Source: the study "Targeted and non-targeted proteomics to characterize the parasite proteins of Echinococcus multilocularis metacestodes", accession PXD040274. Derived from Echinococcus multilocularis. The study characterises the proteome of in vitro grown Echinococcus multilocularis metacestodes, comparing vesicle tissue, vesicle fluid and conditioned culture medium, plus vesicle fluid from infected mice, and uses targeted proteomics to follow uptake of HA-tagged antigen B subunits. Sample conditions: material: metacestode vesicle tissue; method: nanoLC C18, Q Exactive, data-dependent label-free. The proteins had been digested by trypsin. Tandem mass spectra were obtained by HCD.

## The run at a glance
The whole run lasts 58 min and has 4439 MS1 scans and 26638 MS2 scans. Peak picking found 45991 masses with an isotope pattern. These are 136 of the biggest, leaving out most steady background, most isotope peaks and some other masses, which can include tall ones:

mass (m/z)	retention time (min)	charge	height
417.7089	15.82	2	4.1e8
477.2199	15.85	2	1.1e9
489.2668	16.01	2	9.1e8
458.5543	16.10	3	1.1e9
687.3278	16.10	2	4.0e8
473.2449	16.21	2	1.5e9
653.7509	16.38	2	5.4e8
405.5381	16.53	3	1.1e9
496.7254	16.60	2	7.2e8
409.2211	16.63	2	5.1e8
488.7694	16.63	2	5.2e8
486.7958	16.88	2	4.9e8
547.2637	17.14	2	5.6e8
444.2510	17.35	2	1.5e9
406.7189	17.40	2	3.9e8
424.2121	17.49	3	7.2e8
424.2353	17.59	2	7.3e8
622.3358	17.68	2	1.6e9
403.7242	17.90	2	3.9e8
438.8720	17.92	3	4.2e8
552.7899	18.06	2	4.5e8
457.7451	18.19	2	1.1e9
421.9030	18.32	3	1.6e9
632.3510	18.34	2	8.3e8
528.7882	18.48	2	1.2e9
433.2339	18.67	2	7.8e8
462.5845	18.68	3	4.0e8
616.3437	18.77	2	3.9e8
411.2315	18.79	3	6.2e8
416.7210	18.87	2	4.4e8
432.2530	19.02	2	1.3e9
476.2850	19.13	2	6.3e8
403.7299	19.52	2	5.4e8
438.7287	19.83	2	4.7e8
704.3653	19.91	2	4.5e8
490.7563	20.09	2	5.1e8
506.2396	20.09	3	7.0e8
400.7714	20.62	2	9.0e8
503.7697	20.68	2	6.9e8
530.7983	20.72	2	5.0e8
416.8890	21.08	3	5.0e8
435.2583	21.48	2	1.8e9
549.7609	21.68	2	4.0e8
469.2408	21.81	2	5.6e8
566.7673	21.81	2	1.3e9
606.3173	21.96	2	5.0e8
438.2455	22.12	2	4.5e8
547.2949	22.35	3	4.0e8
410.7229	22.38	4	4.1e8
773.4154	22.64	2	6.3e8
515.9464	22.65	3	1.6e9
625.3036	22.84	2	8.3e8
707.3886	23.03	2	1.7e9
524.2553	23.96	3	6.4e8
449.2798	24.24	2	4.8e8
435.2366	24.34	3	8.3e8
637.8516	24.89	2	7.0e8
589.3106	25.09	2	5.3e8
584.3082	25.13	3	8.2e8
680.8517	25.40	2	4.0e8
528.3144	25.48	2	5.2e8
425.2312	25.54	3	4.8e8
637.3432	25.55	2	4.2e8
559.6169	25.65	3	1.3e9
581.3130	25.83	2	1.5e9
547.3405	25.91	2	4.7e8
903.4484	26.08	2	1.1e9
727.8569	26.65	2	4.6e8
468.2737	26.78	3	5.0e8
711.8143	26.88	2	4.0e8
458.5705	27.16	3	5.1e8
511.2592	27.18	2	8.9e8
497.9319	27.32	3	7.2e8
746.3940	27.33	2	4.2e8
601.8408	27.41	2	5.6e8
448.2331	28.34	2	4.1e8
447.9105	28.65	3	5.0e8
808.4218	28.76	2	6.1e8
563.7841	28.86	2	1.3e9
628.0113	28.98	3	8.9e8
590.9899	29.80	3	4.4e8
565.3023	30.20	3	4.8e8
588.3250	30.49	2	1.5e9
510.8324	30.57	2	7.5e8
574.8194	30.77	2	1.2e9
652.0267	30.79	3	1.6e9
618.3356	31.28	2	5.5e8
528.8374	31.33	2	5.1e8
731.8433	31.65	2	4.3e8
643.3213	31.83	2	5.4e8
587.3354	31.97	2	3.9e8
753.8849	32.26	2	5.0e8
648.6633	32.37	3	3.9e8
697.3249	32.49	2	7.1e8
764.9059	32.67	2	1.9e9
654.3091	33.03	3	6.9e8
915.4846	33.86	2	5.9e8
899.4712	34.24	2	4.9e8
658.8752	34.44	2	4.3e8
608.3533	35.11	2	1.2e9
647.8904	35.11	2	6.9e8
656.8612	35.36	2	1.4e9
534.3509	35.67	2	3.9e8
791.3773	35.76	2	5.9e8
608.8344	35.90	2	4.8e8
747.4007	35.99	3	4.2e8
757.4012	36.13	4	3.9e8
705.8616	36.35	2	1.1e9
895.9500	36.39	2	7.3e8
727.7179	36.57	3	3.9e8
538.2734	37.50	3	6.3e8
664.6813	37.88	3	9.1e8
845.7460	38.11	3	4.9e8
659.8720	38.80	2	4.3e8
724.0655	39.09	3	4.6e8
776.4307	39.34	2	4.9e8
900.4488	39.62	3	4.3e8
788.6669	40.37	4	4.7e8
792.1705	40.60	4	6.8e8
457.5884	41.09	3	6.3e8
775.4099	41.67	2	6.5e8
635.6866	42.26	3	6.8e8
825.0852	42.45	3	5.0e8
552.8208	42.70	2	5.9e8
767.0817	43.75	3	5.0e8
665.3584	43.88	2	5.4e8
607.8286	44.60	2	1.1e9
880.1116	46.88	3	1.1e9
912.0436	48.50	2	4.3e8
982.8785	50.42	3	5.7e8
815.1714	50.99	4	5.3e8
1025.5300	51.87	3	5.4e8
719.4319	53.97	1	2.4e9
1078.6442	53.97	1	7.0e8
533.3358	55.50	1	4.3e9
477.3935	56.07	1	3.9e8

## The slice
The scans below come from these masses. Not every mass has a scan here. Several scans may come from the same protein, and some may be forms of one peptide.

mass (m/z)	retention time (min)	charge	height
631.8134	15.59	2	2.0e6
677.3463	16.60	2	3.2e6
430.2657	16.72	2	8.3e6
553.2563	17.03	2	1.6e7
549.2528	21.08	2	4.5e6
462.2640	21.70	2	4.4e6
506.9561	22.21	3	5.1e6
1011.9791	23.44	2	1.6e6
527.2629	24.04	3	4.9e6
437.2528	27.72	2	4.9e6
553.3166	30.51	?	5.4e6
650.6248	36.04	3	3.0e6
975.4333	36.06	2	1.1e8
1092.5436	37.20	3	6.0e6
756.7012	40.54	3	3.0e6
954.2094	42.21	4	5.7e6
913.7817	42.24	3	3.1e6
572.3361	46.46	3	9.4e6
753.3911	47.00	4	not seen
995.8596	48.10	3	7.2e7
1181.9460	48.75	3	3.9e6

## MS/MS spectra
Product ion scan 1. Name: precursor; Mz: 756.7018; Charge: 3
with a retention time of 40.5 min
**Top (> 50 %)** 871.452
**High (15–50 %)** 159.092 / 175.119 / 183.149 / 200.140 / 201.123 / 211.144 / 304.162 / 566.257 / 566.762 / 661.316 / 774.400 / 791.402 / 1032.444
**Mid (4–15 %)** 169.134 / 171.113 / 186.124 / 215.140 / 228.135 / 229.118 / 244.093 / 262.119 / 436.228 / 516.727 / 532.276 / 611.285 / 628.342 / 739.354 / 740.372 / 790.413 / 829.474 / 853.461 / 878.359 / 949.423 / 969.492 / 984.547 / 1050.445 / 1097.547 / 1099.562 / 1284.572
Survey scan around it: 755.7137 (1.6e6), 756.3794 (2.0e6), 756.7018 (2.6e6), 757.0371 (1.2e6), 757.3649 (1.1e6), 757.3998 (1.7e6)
Peaks accounted for: 175.119: y1 +R | 304.162: y2 +E | 532.276: y4 +VE | 661.316: y5 +E | 774.400: y6 +L | 871.452: y7 +P | 436.228: y7²⁺ | 984.547: y8 +I | 1099.562: y9 +D | 853.461: y14²⁺ | 878.359: b8 | 1284.572: b11 +YKD | 183.149: IP-CO internal | 201.123: DI-CO internal | 211.144: IP internal | 229.118: DI internal | 244.093: NE internal | 262.119: FN internal
Peptide call: GDFNELMAYKDIPLEVEER - almost certain, 99%

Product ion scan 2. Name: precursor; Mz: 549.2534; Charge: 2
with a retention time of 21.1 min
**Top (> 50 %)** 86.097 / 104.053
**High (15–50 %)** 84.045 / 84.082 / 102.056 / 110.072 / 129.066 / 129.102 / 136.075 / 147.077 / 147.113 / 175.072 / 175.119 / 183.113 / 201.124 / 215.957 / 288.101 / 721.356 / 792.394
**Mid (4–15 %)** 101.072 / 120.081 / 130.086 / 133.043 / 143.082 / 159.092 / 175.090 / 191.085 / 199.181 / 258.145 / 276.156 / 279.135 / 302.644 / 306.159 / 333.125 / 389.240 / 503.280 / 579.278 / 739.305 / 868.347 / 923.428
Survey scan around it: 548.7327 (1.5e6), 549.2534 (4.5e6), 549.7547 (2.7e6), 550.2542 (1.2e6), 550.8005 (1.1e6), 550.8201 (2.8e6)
Peaks accounted for: 147.113: y1 +K | 276.156: y2 +E | 389.240: y3 +L | 503.280: y4 +N | 721.356: y6 +SM | 792.394: y7 +A | 923.428: y8 +M | 175.072: b2 +SS | 129.102: y1-H2O | 130.086: y1-NH3 | 258.145: y2-H2O | 288.101: b3-H2O | 147.077: a2 | 333.125: SMN internal | 84.045: immonium E-H2O | 84.082: immonium K-NH3 | 86.097: immonium L/I | 102.056: immonium E | 104.053: immonium M
Peptide call: SSMASMNLEK - almost certain, 99%

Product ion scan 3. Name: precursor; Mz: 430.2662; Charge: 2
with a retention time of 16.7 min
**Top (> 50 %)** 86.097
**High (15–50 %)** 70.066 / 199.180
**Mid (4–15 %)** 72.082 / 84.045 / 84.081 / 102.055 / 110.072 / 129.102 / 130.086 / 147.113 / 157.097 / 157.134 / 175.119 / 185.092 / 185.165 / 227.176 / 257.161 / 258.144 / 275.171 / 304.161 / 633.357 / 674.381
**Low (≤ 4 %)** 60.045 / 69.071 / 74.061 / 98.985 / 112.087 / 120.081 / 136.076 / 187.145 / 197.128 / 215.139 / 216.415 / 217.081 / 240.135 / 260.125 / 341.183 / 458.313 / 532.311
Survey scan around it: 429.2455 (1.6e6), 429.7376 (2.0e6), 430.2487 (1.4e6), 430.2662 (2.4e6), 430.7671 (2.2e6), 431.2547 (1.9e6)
Peaks accounted for: 147.113: y1 +K | 275.171: y2 +Q | 532.311: y5 +GTV | 633.357: y6 +T | 227.176: b2 +IL | 129.102: y1-H2O | 130.086: y1-NH3 | 257.161: y2-H2O | 258.144: y2-NH3 | 199.180: a2 | 187.145: LT-CO internal | 197.128: LT-H2O internal | 215.139: LT internal | 260.125: TGT internal | 72.082: immonium V | 74.061: immonium T | 84.045: immonium Q-NH3 | 84.081: immonium K-NH3 | 86.097: immonium L/I
Peptide call: ILTGTVQK - almost certain, 99%

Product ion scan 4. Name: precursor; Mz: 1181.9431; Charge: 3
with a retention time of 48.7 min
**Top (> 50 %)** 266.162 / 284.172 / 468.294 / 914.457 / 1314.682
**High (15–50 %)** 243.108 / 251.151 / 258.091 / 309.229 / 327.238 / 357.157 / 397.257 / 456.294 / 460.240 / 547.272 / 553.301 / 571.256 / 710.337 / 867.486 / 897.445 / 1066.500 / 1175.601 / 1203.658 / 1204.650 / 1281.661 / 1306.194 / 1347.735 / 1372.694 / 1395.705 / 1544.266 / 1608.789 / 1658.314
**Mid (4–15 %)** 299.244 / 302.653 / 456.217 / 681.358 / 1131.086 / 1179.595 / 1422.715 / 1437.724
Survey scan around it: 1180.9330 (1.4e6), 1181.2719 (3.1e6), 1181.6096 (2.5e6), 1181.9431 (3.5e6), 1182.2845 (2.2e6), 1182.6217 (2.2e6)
Peaks accounted for: no assignments
Peptide call: no reliable match

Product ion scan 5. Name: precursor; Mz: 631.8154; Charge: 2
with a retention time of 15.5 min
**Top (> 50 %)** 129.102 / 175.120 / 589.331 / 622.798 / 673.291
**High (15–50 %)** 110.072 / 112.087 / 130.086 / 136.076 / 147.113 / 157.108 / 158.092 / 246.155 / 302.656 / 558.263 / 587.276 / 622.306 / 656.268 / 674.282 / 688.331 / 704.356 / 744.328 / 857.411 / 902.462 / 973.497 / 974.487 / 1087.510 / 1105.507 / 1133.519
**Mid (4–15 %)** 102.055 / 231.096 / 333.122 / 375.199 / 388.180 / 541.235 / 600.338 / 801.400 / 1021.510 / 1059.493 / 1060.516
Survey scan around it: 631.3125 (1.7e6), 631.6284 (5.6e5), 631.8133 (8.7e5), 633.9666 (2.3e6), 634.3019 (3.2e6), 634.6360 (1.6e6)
Peaks accounted for: 175.120: y1 +R | 589.331: y5 | 704.356: y6 +D | 1105.507: y10 | 558.263: b5 | 673.291: b6 +D | 744.328: b7 +A | 857.411: b8 +L | 1087.510: b10 +TE | 157.108: y1-H2O | 158.092: y1-NH3 | 388.180: y3-NH3 | 541.235: b5-NH3 | 656.268: b6-NH3 | 622.306: parent-H2O²⁺ | 622.798: parent-NH3²⁺ | 231.096: TE internal | 102.055: immonium E | 112.087: immonium R-NH3
Peptide call: RSQADDALTER at M+1 - almost certain, 99%

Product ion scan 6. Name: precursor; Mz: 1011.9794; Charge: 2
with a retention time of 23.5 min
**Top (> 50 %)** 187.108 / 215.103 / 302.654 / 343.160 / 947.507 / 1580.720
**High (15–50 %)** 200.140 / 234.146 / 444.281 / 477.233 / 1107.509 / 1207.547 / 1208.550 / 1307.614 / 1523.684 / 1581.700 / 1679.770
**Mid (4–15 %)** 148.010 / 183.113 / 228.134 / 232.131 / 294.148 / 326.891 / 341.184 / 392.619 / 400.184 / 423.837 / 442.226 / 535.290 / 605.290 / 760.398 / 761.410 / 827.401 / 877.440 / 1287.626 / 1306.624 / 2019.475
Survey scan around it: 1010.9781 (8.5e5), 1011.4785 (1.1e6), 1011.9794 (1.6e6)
Peaks accounted for: 234.146: y2 +SK | 444.281: y4 +PL | 1207.547: y10 | 1306.624: y11 +V | 215.103: b2 +DV | 343.160: b3 +Q | 442.226: b4 +V | 187.108: a2 | 400.184: QVGD internal | 1208.550: y10 13C
Peptide call: DVQVGDTVTC[Carbamidomethyl]GEC[Carbamidomethyl]RPLSK at M+2 - highly likely, 90%

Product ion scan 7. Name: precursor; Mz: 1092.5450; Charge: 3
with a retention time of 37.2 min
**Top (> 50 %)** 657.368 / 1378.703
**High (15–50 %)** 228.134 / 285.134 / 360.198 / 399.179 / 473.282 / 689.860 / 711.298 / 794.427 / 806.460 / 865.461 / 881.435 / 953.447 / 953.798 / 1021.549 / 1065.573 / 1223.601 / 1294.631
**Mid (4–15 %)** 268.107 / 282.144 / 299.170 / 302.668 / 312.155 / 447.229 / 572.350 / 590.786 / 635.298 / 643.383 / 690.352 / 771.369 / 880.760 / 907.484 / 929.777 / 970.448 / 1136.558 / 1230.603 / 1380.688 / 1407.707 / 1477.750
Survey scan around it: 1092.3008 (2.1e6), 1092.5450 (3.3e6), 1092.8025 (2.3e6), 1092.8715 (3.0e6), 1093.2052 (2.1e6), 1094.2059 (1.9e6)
Peaks accounted for: 360.198: y3 +GQR | 447.229: y4 +S | 657.368: y6 +PI | 794.427: y7 +H | 865.461: y8 +A | 1065.573: y10 +SI | 1378.703: y13 +PTD | 689.860: y13²⁺ | 1477.750: y14 +V | 228.134: b2 +QV | 299.170: b3 +A | 970.448: b9 | 1294.631: y26-NH3²⁺ | 282.144: b3-NH3 | 711.298: b7-NH3
Peptide call: QVAEENGLEVEAAMAGAQVPTDSIAHPISGQR - highly likely, 90%

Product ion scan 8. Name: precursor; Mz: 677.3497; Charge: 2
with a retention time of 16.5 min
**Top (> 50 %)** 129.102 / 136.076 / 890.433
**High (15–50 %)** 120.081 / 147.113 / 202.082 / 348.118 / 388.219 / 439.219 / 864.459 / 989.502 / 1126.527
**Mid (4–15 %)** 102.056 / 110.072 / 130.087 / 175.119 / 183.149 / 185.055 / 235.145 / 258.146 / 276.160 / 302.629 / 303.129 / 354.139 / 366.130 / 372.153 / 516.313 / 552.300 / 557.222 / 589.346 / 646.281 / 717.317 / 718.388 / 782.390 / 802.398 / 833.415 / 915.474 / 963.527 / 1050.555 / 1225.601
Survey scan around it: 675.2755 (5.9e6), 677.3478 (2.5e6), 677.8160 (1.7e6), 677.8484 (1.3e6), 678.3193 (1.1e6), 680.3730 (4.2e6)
Peaks accounted for: 147.113: y1 +K | 276.160: y2 +E | 439.219: y3 +Y | 552.300: y4 +I | 782.390: y6 +TE | 1126.527: y9 +SEQ | 1225.601: y10 +V | 802.398: b7 | 915.474: b8 +I | 129.102: y1-H2O | 130.087: y1-NH3 | 258.146: y2-H2O | 102.056: immonium E | 136.076: immonium Y
Peptide call: KVSEQTEIYEK - almost certain, 99%
Apparently also in the isolation window: SNTSVSNFKPSGK (2+, m/z 676.84): 202.082: b2 | 303.129: b3 | 388.219: y4 | 516.313: y5 | 864.459: y8 | 963.527: y9 | 1050.555: y10

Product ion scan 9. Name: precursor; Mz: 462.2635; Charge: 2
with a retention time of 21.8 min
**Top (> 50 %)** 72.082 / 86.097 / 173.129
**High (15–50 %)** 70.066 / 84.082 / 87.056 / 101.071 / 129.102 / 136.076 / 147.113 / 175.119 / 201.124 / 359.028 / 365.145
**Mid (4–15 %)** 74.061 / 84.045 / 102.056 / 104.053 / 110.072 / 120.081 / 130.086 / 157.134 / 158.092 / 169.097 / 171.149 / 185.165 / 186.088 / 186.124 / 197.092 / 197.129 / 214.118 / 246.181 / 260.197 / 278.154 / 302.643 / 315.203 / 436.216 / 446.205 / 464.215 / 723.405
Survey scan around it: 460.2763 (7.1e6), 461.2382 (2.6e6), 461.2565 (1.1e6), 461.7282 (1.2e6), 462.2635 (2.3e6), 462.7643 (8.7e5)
Peaks accounted for: 147.113: y1 +K | 260.197: y2 +I | 723.405: y6 | 201.124: b2 +TV | 129.102: y1-H2O | 130.086: y1-NH3 | 74.061: a1 | 173.129: a2 | 186.124: NV-CO internal | 214.118: NV internal | 365.145: SYN internal | 464.215: VSYN internal | 72.082: immonium V | 84.082: immonium K-NH3 | 86.097: immonium L/I | 87.056: immonium N | 136.076: immonium Y
Peptide call: TVSYNVIK - highly likely, 90%

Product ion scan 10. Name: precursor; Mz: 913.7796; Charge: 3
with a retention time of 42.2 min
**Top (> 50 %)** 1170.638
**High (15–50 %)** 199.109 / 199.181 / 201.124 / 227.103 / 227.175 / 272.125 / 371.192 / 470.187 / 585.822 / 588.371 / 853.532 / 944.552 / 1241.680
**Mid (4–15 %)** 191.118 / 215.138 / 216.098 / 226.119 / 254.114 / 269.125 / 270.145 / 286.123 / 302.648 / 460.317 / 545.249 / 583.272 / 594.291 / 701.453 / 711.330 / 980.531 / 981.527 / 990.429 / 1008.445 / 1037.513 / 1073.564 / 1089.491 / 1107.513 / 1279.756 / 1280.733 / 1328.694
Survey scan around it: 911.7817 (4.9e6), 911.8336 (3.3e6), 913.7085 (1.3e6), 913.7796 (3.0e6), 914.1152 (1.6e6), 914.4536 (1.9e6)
Peaks accounted for: 460.317: y4 | 588.371: y5 +Q | 701.453: y6 +I | 944.552: y8 +NE | 1073.564: y9 +E | 1170.638: y10 +P | 585.822: y10²⁺ | 1241.680: y11 +A | 1328.694: y12 +S | 1008.445: b10 | 1107.513: b11 +V | 272.125: b3-H2O | 371.192: b4-H2O | 990.429: b10-H2O | 1089.491: b11-H2O | 199.109: PE-CO internal | 199.181: LI-CO internal | 201.124: TV internal | 216.098: NT internal | 227.103: PE internal | 227.175: LI internal | 470.187: PENE internal | 583.272: PENEI internal | 711.330: PENEIQ internal
Peptide call: TSTVEGSMNTVMATSAPENEIQSLIK at M+1 - highly likely, 90%

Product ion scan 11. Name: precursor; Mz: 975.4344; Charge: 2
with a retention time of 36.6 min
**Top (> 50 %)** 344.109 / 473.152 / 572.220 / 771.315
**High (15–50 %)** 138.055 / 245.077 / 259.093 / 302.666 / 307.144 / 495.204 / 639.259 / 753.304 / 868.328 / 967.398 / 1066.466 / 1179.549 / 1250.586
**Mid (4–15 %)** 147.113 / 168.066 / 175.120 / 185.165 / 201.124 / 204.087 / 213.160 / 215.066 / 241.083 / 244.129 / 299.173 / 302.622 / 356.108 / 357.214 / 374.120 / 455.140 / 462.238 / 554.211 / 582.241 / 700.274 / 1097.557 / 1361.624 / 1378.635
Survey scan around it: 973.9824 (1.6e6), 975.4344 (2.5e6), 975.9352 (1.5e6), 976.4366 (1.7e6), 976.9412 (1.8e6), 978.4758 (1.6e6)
Peaks accounted for: 147.113: y1 +K | 307.144: y2 +C[Carbamidomethyl] | 495.204: y4 +GM | 582.241: y5 +S | 639.259: y6 +G | 753.304: y7 +N | 868.328: y8 +D | 967.398: y9 +V | 1066.466: y10 +V | 1179.549: y11 +L | 1250.586: y12 +A | 1378.635: y13 +Q | 215.066: b2 +[Acetyl]-GD | 344.109: b3 +E | 473.152: b4 +E | 572.220: b5 +V | 700.274: b6 +Q | 771.315: b7 +A | 1361.624: y13-NH3 | 455.140: b4-H2O | 554.211: b5-H2O | 185.165: LV-CO internal | 213.160: LV internal | 241.083: EE-H2O internal | 245.077: DE internal | 259.093: EE internal | 299.173: VQA internal | 356.108: DEE-H2O internal | 374.120: DEE internal
Peptide call: [Acetyl]-GDEEVQALVVDNGSGMC[Carbamidomethyl]K - almost certain, 99%

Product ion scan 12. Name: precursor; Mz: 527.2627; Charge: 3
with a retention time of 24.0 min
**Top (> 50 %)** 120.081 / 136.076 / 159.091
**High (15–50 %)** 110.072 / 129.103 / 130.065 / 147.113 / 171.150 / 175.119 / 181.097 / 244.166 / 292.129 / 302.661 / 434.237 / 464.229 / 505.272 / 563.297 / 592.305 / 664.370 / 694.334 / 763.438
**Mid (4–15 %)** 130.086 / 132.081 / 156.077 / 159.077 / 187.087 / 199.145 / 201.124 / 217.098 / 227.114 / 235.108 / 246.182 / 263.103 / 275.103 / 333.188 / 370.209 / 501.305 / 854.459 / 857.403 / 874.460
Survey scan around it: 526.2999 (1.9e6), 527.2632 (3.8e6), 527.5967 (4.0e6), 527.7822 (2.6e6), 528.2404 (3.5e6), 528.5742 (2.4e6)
Peaks accounted for: 175.119: y1 +R | 333.188: y3 +AS | 464.229: y4 +M | 563.297: y5 +V | 694.334: y6 +M | 857.403: y7 +Y | 110.072: immonium H | 136.076: immonium Y
Peptide call: HKESIQYMVMASR - almost certain, 98%

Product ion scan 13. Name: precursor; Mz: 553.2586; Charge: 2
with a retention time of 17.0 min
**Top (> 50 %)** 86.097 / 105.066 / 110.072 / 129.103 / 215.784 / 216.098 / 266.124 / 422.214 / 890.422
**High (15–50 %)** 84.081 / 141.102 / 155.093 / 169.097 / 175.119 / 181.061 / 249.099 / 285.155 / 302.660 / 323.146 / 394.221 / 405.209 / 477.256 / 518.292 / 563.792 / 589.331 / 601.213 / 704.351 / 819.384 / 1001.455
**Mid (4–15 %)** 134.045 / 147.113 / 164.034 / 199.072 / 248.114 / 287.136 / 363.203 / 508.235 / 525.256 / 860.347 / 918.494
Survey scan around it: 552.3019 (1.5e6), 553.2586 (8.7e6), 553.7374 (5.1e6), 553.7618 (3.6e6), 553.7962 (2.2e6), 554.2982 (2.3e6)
Peaks accounted for: 175.119: y1 +R | 405.209: y3 +TE | 518.292: y4 +L | 589.331: y5 +A | 704.351: y6 +D | 819.384: y7 +D | 890.422: y8 +A | 216.098: b2 +SQ | 287.136: b3 +A | 1001.455: y9-NH3 | 199.072: b2-NH3 | 86.097: immonium L/I
Peptide call: SQADDALTER - almost certain, 99%

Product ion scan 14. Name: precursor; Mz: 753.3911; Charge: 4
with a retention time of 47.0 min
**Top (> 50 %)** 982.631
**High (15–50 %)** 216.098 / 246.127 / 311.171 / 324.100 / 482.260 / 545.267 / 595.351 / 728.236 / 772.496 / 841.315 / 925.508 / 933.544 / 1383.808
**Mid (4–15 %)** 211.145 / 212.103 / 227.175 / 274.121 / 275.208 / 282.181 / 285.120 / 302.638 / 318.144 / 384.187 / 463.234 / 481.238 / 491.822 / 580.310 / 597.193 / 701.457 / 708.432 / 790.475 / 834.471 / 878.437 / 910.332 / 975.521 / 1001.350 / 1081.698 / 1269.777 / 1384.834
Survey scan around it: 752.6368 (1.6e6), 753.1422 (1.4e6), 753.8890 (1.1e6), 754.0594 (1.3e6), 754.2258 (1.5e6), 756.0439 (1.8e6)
Peaks accounted for: no assignments
Peptide call: unassigned
Some peaks fit a peptide that may have been co-isolated: YC[Carbamidomethyl]SDAMIC[Carbamidomethyl]IVTNPVNSTVPIAAEILKK (4+, m/z 752.64): 275.208: y2 | 324.100: b2 | 597.193: b5 | 701.457: y6 | 728.236: b6 | 772.496: y7 | 982.631: y9 | 1001.350: b8 | 1081.698: y10 | 1269.777: y12

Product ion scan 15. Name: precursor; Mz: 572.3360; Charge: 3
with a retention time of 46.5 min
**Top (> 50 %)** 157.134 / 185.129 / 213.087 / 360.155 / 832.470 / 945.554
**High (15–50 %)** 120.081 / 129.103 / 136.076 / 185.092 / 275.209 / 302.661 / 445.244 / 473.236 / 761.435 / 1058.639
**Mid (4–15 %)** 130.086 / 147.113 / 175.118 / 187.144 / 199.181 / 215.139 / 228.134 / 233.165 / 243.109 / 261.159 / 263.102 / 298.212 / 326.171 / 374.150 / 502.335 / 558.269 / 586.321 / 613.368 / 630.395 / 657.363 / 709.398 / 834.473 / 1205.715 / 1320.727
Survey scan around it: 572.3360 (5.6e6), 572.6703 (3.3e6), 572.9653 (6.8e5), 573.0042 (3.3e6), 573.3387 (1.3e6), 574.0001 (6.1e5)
Peaks accounted for: 147.113: y1 +K | 275.209: y2 +K | 502.335: y4 +NI | 630.395: y5 +Q | 761.435: y6 +M | 832.470: y7 +A | 945.554: y8 +I | 1058.639: y9 +L | 1205.715: y10 +F | 1320.727: y11 +D | 709.398: y12²⁺ +P | 185.129: b2 +AL | 298.212: b3 +I | 657.363: b6 +PDF | 129.103: y1-H2O | 130.086: y1-NH3 | 613.368: y5-NH3 | 157.134: a2 | 185.092: PD-CO internal | 213.087: PD internal | 228.134: NI internal | 233.165: FL-CO internal | 243.109: QN internal | 261.159: FL internal | 263.102: DF internal | 326.171: IPD internal | 360.155: PDF internal | 374.150: MQN internal | 473.236: IPDF internal | 586.321: PDFLI internal | 120.081: immonium F
Peptide call: ALIPDFLIAMQNIKK - almost certain, 99%

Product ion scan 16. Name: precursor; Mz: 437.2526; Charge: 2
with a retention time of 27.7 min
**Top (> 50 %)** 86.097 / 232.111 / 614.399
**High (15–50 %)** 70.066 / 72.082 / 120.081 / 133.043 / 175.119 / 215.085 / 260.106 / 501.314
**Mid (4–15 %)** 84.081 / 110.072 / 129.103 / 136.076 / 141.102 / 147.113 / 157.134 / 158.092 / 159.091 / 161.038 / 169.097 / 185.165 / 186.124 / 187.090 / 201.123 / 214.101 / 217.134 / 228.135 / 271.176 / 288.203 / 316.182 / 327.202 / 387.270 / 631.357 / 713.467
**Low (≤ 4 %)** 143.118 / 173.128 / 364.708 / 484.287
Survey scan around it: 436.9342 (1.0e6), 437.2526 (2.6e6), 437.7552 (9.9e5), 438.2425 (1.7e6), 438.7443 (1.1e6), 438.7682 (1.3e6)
Peaks accounted for: 175.119: y1 +R | 288.203: y2 +L | 387.270: y3 +V | 501.314: y4 +N | 614.399: y5 +L | 713.467: y6 +V | 260.106: b2 +C[Carbamidomethyl]V | 158.092: y1-NH3 | 271.176: y2-NH3 | 484.287: y4-NH3 | 133.043: a1 | 232.111: a2 | 228.135: LN internal | 327.202: VLN internal | 72.082: immonium V | 86.097: immonium L/I
Peptide call: C[Carbamidomethyl]VLNVLR - almost certain, 99%

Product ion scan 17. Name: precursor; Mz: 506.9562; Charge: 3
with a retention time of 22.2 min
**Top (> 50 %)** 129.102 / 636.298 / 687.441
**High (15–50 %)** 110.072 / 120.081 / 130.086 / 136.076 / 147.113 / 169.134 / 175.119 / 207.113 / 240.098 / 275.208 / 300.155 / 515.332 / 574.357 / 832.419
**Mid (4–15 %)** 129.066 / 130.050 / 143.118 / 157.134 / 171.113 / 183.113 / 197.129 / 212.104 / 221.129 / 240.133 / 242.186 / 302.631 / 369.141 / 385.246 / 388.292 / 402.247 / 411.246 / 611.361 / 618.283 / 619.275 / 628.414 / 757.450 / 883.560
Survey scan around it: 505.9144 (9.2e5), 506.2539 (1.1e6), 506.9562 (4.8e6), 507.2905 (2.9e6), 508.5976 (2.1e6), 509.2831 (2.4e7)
Peaks accounted for: 147.113: y1 +K | 275.208: y2 +K | 388.292: y3 +I | 574.357: y5 +GE | 687.441: y6 +L | 883.560: y8 +PV | 636.298: b5 | 832.419: b7 +PV | 129.102: y1-H2O | 130.086: y1-NH3 | 385.246: y7-NH3²⁺ | 240.133: b2-NH3 | 120.081: b2-H2O²⁺ | 618.283: b5-H2O | 619.275: b5-NH3 | 143.118: LG-CO internal | 169.134: PV-CO internal | 171.113: LG internal | 197.129: PV internal | 242.186: IK internal | 300.155: LGE internal | 136.076: immonium Y
Peptide call: KQSYEPVLGEIKK - almost certain, 99%

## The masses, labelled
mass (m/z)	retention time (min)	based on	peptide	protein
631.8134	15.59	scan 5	RSQADDALTER at M+1	Chmp1 chromatin modifying protein (A0A068Y2Y3)
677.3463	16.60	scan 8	KVSEQTEIYEK	carnosine N-methyltransferase (A0A068YJY9)
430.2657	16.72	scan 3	ILTGTVQK	Small ribosomal subunit protein uS17 (A0A068Y8A8)
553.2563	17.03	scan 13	SQADDALTER	Chmp1 chromatin modifying protein (A0A068Y2Y3)
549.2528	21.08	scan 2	SSMASMNLEK	Chmp1 chromatin modifying protein (A0A068Y2Y3)
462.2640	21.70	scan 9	TVSYNVIK	Small ribosomal subunit protein uS17 (A0A068Y8A8)
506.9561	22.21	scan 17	KQSYEPVLGEIKK	carnosine N-methyltransferase (A0A068YJY9)
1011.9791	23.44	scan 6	DVQVGDTVTC[Carbamidomethyl]GEC[Carbamidomethyl]RPLSK at M+2	Small ribosomal subunit protein uS17 (A0A068Y8A8)
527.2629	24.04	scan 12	HKESIQYMVMASR	Chmp1 chromatin modifying protein (A0A068Y2Y3)
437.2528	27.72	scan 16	C[Carbamidomethyl]VLNVLR	carnosine N-methyltransferase (A0A068YJY9)
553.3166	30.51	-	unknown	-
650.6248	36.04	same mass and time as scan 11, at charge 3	[Acetyl]-GDEEVQALVVDNGSGMC[Carbamidomethyl]K	Actin (U6HS43)
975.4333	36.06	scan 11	[Acetyl]-GDEEVQALVVDNGSGMC[Carbamidomethyl]K	Actin (U6HS43)
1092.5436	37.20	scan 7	QVAEENGLEVEAAMAGAQVPTDSIAHPISGQR	Chmp1 chromatin modifying protein (A0A068Y2Y3)
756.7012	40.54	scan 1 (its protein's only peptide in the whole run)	GDFNELMAYKDIPLEVEER	Minor histocompatibility antigen H13 (A0A087VY03) (rests on one peptide)
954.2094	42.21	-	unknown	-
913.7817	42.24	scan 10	TSTVEGSMNTVMATSAPENEIQSLIK at M+1	Chmp1 chromatin modifying protein (A0A068Y2Y3)
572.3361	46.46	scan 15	ALIPDFLIAMQNIKK	carnosine N-methyltransferase (A0A068YJY9)
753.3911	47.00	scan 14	unknown	-
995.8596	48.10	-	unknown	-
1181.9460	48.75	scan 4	unknown	-

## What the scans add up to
- Scans 2, 5, 7, 10, 12 and 13: 6 peptides of Chmp1 chromatin modifying protein (EmuJ_000468500, A0A068Y2Y3). These scans cover residues 65-77, 107-116 and 135-203 of its 209 residues.
- Scans 3, 6 and 9: 3 peptides of Small ribosomal subunit protein uS17 (EmuJ_000861700, A0A068Y8A8). These scans cover residues 58-65 and 105-130 of its 146 residues.
- Scans 8, 15, 16 and 17: 4 peptides of carnosine N-methyltransferase (EmuJ_001133300, A0A068YJY9). These scans cover residues 28-38, 45-59, 138-150 and 360-366 of its 373 residues.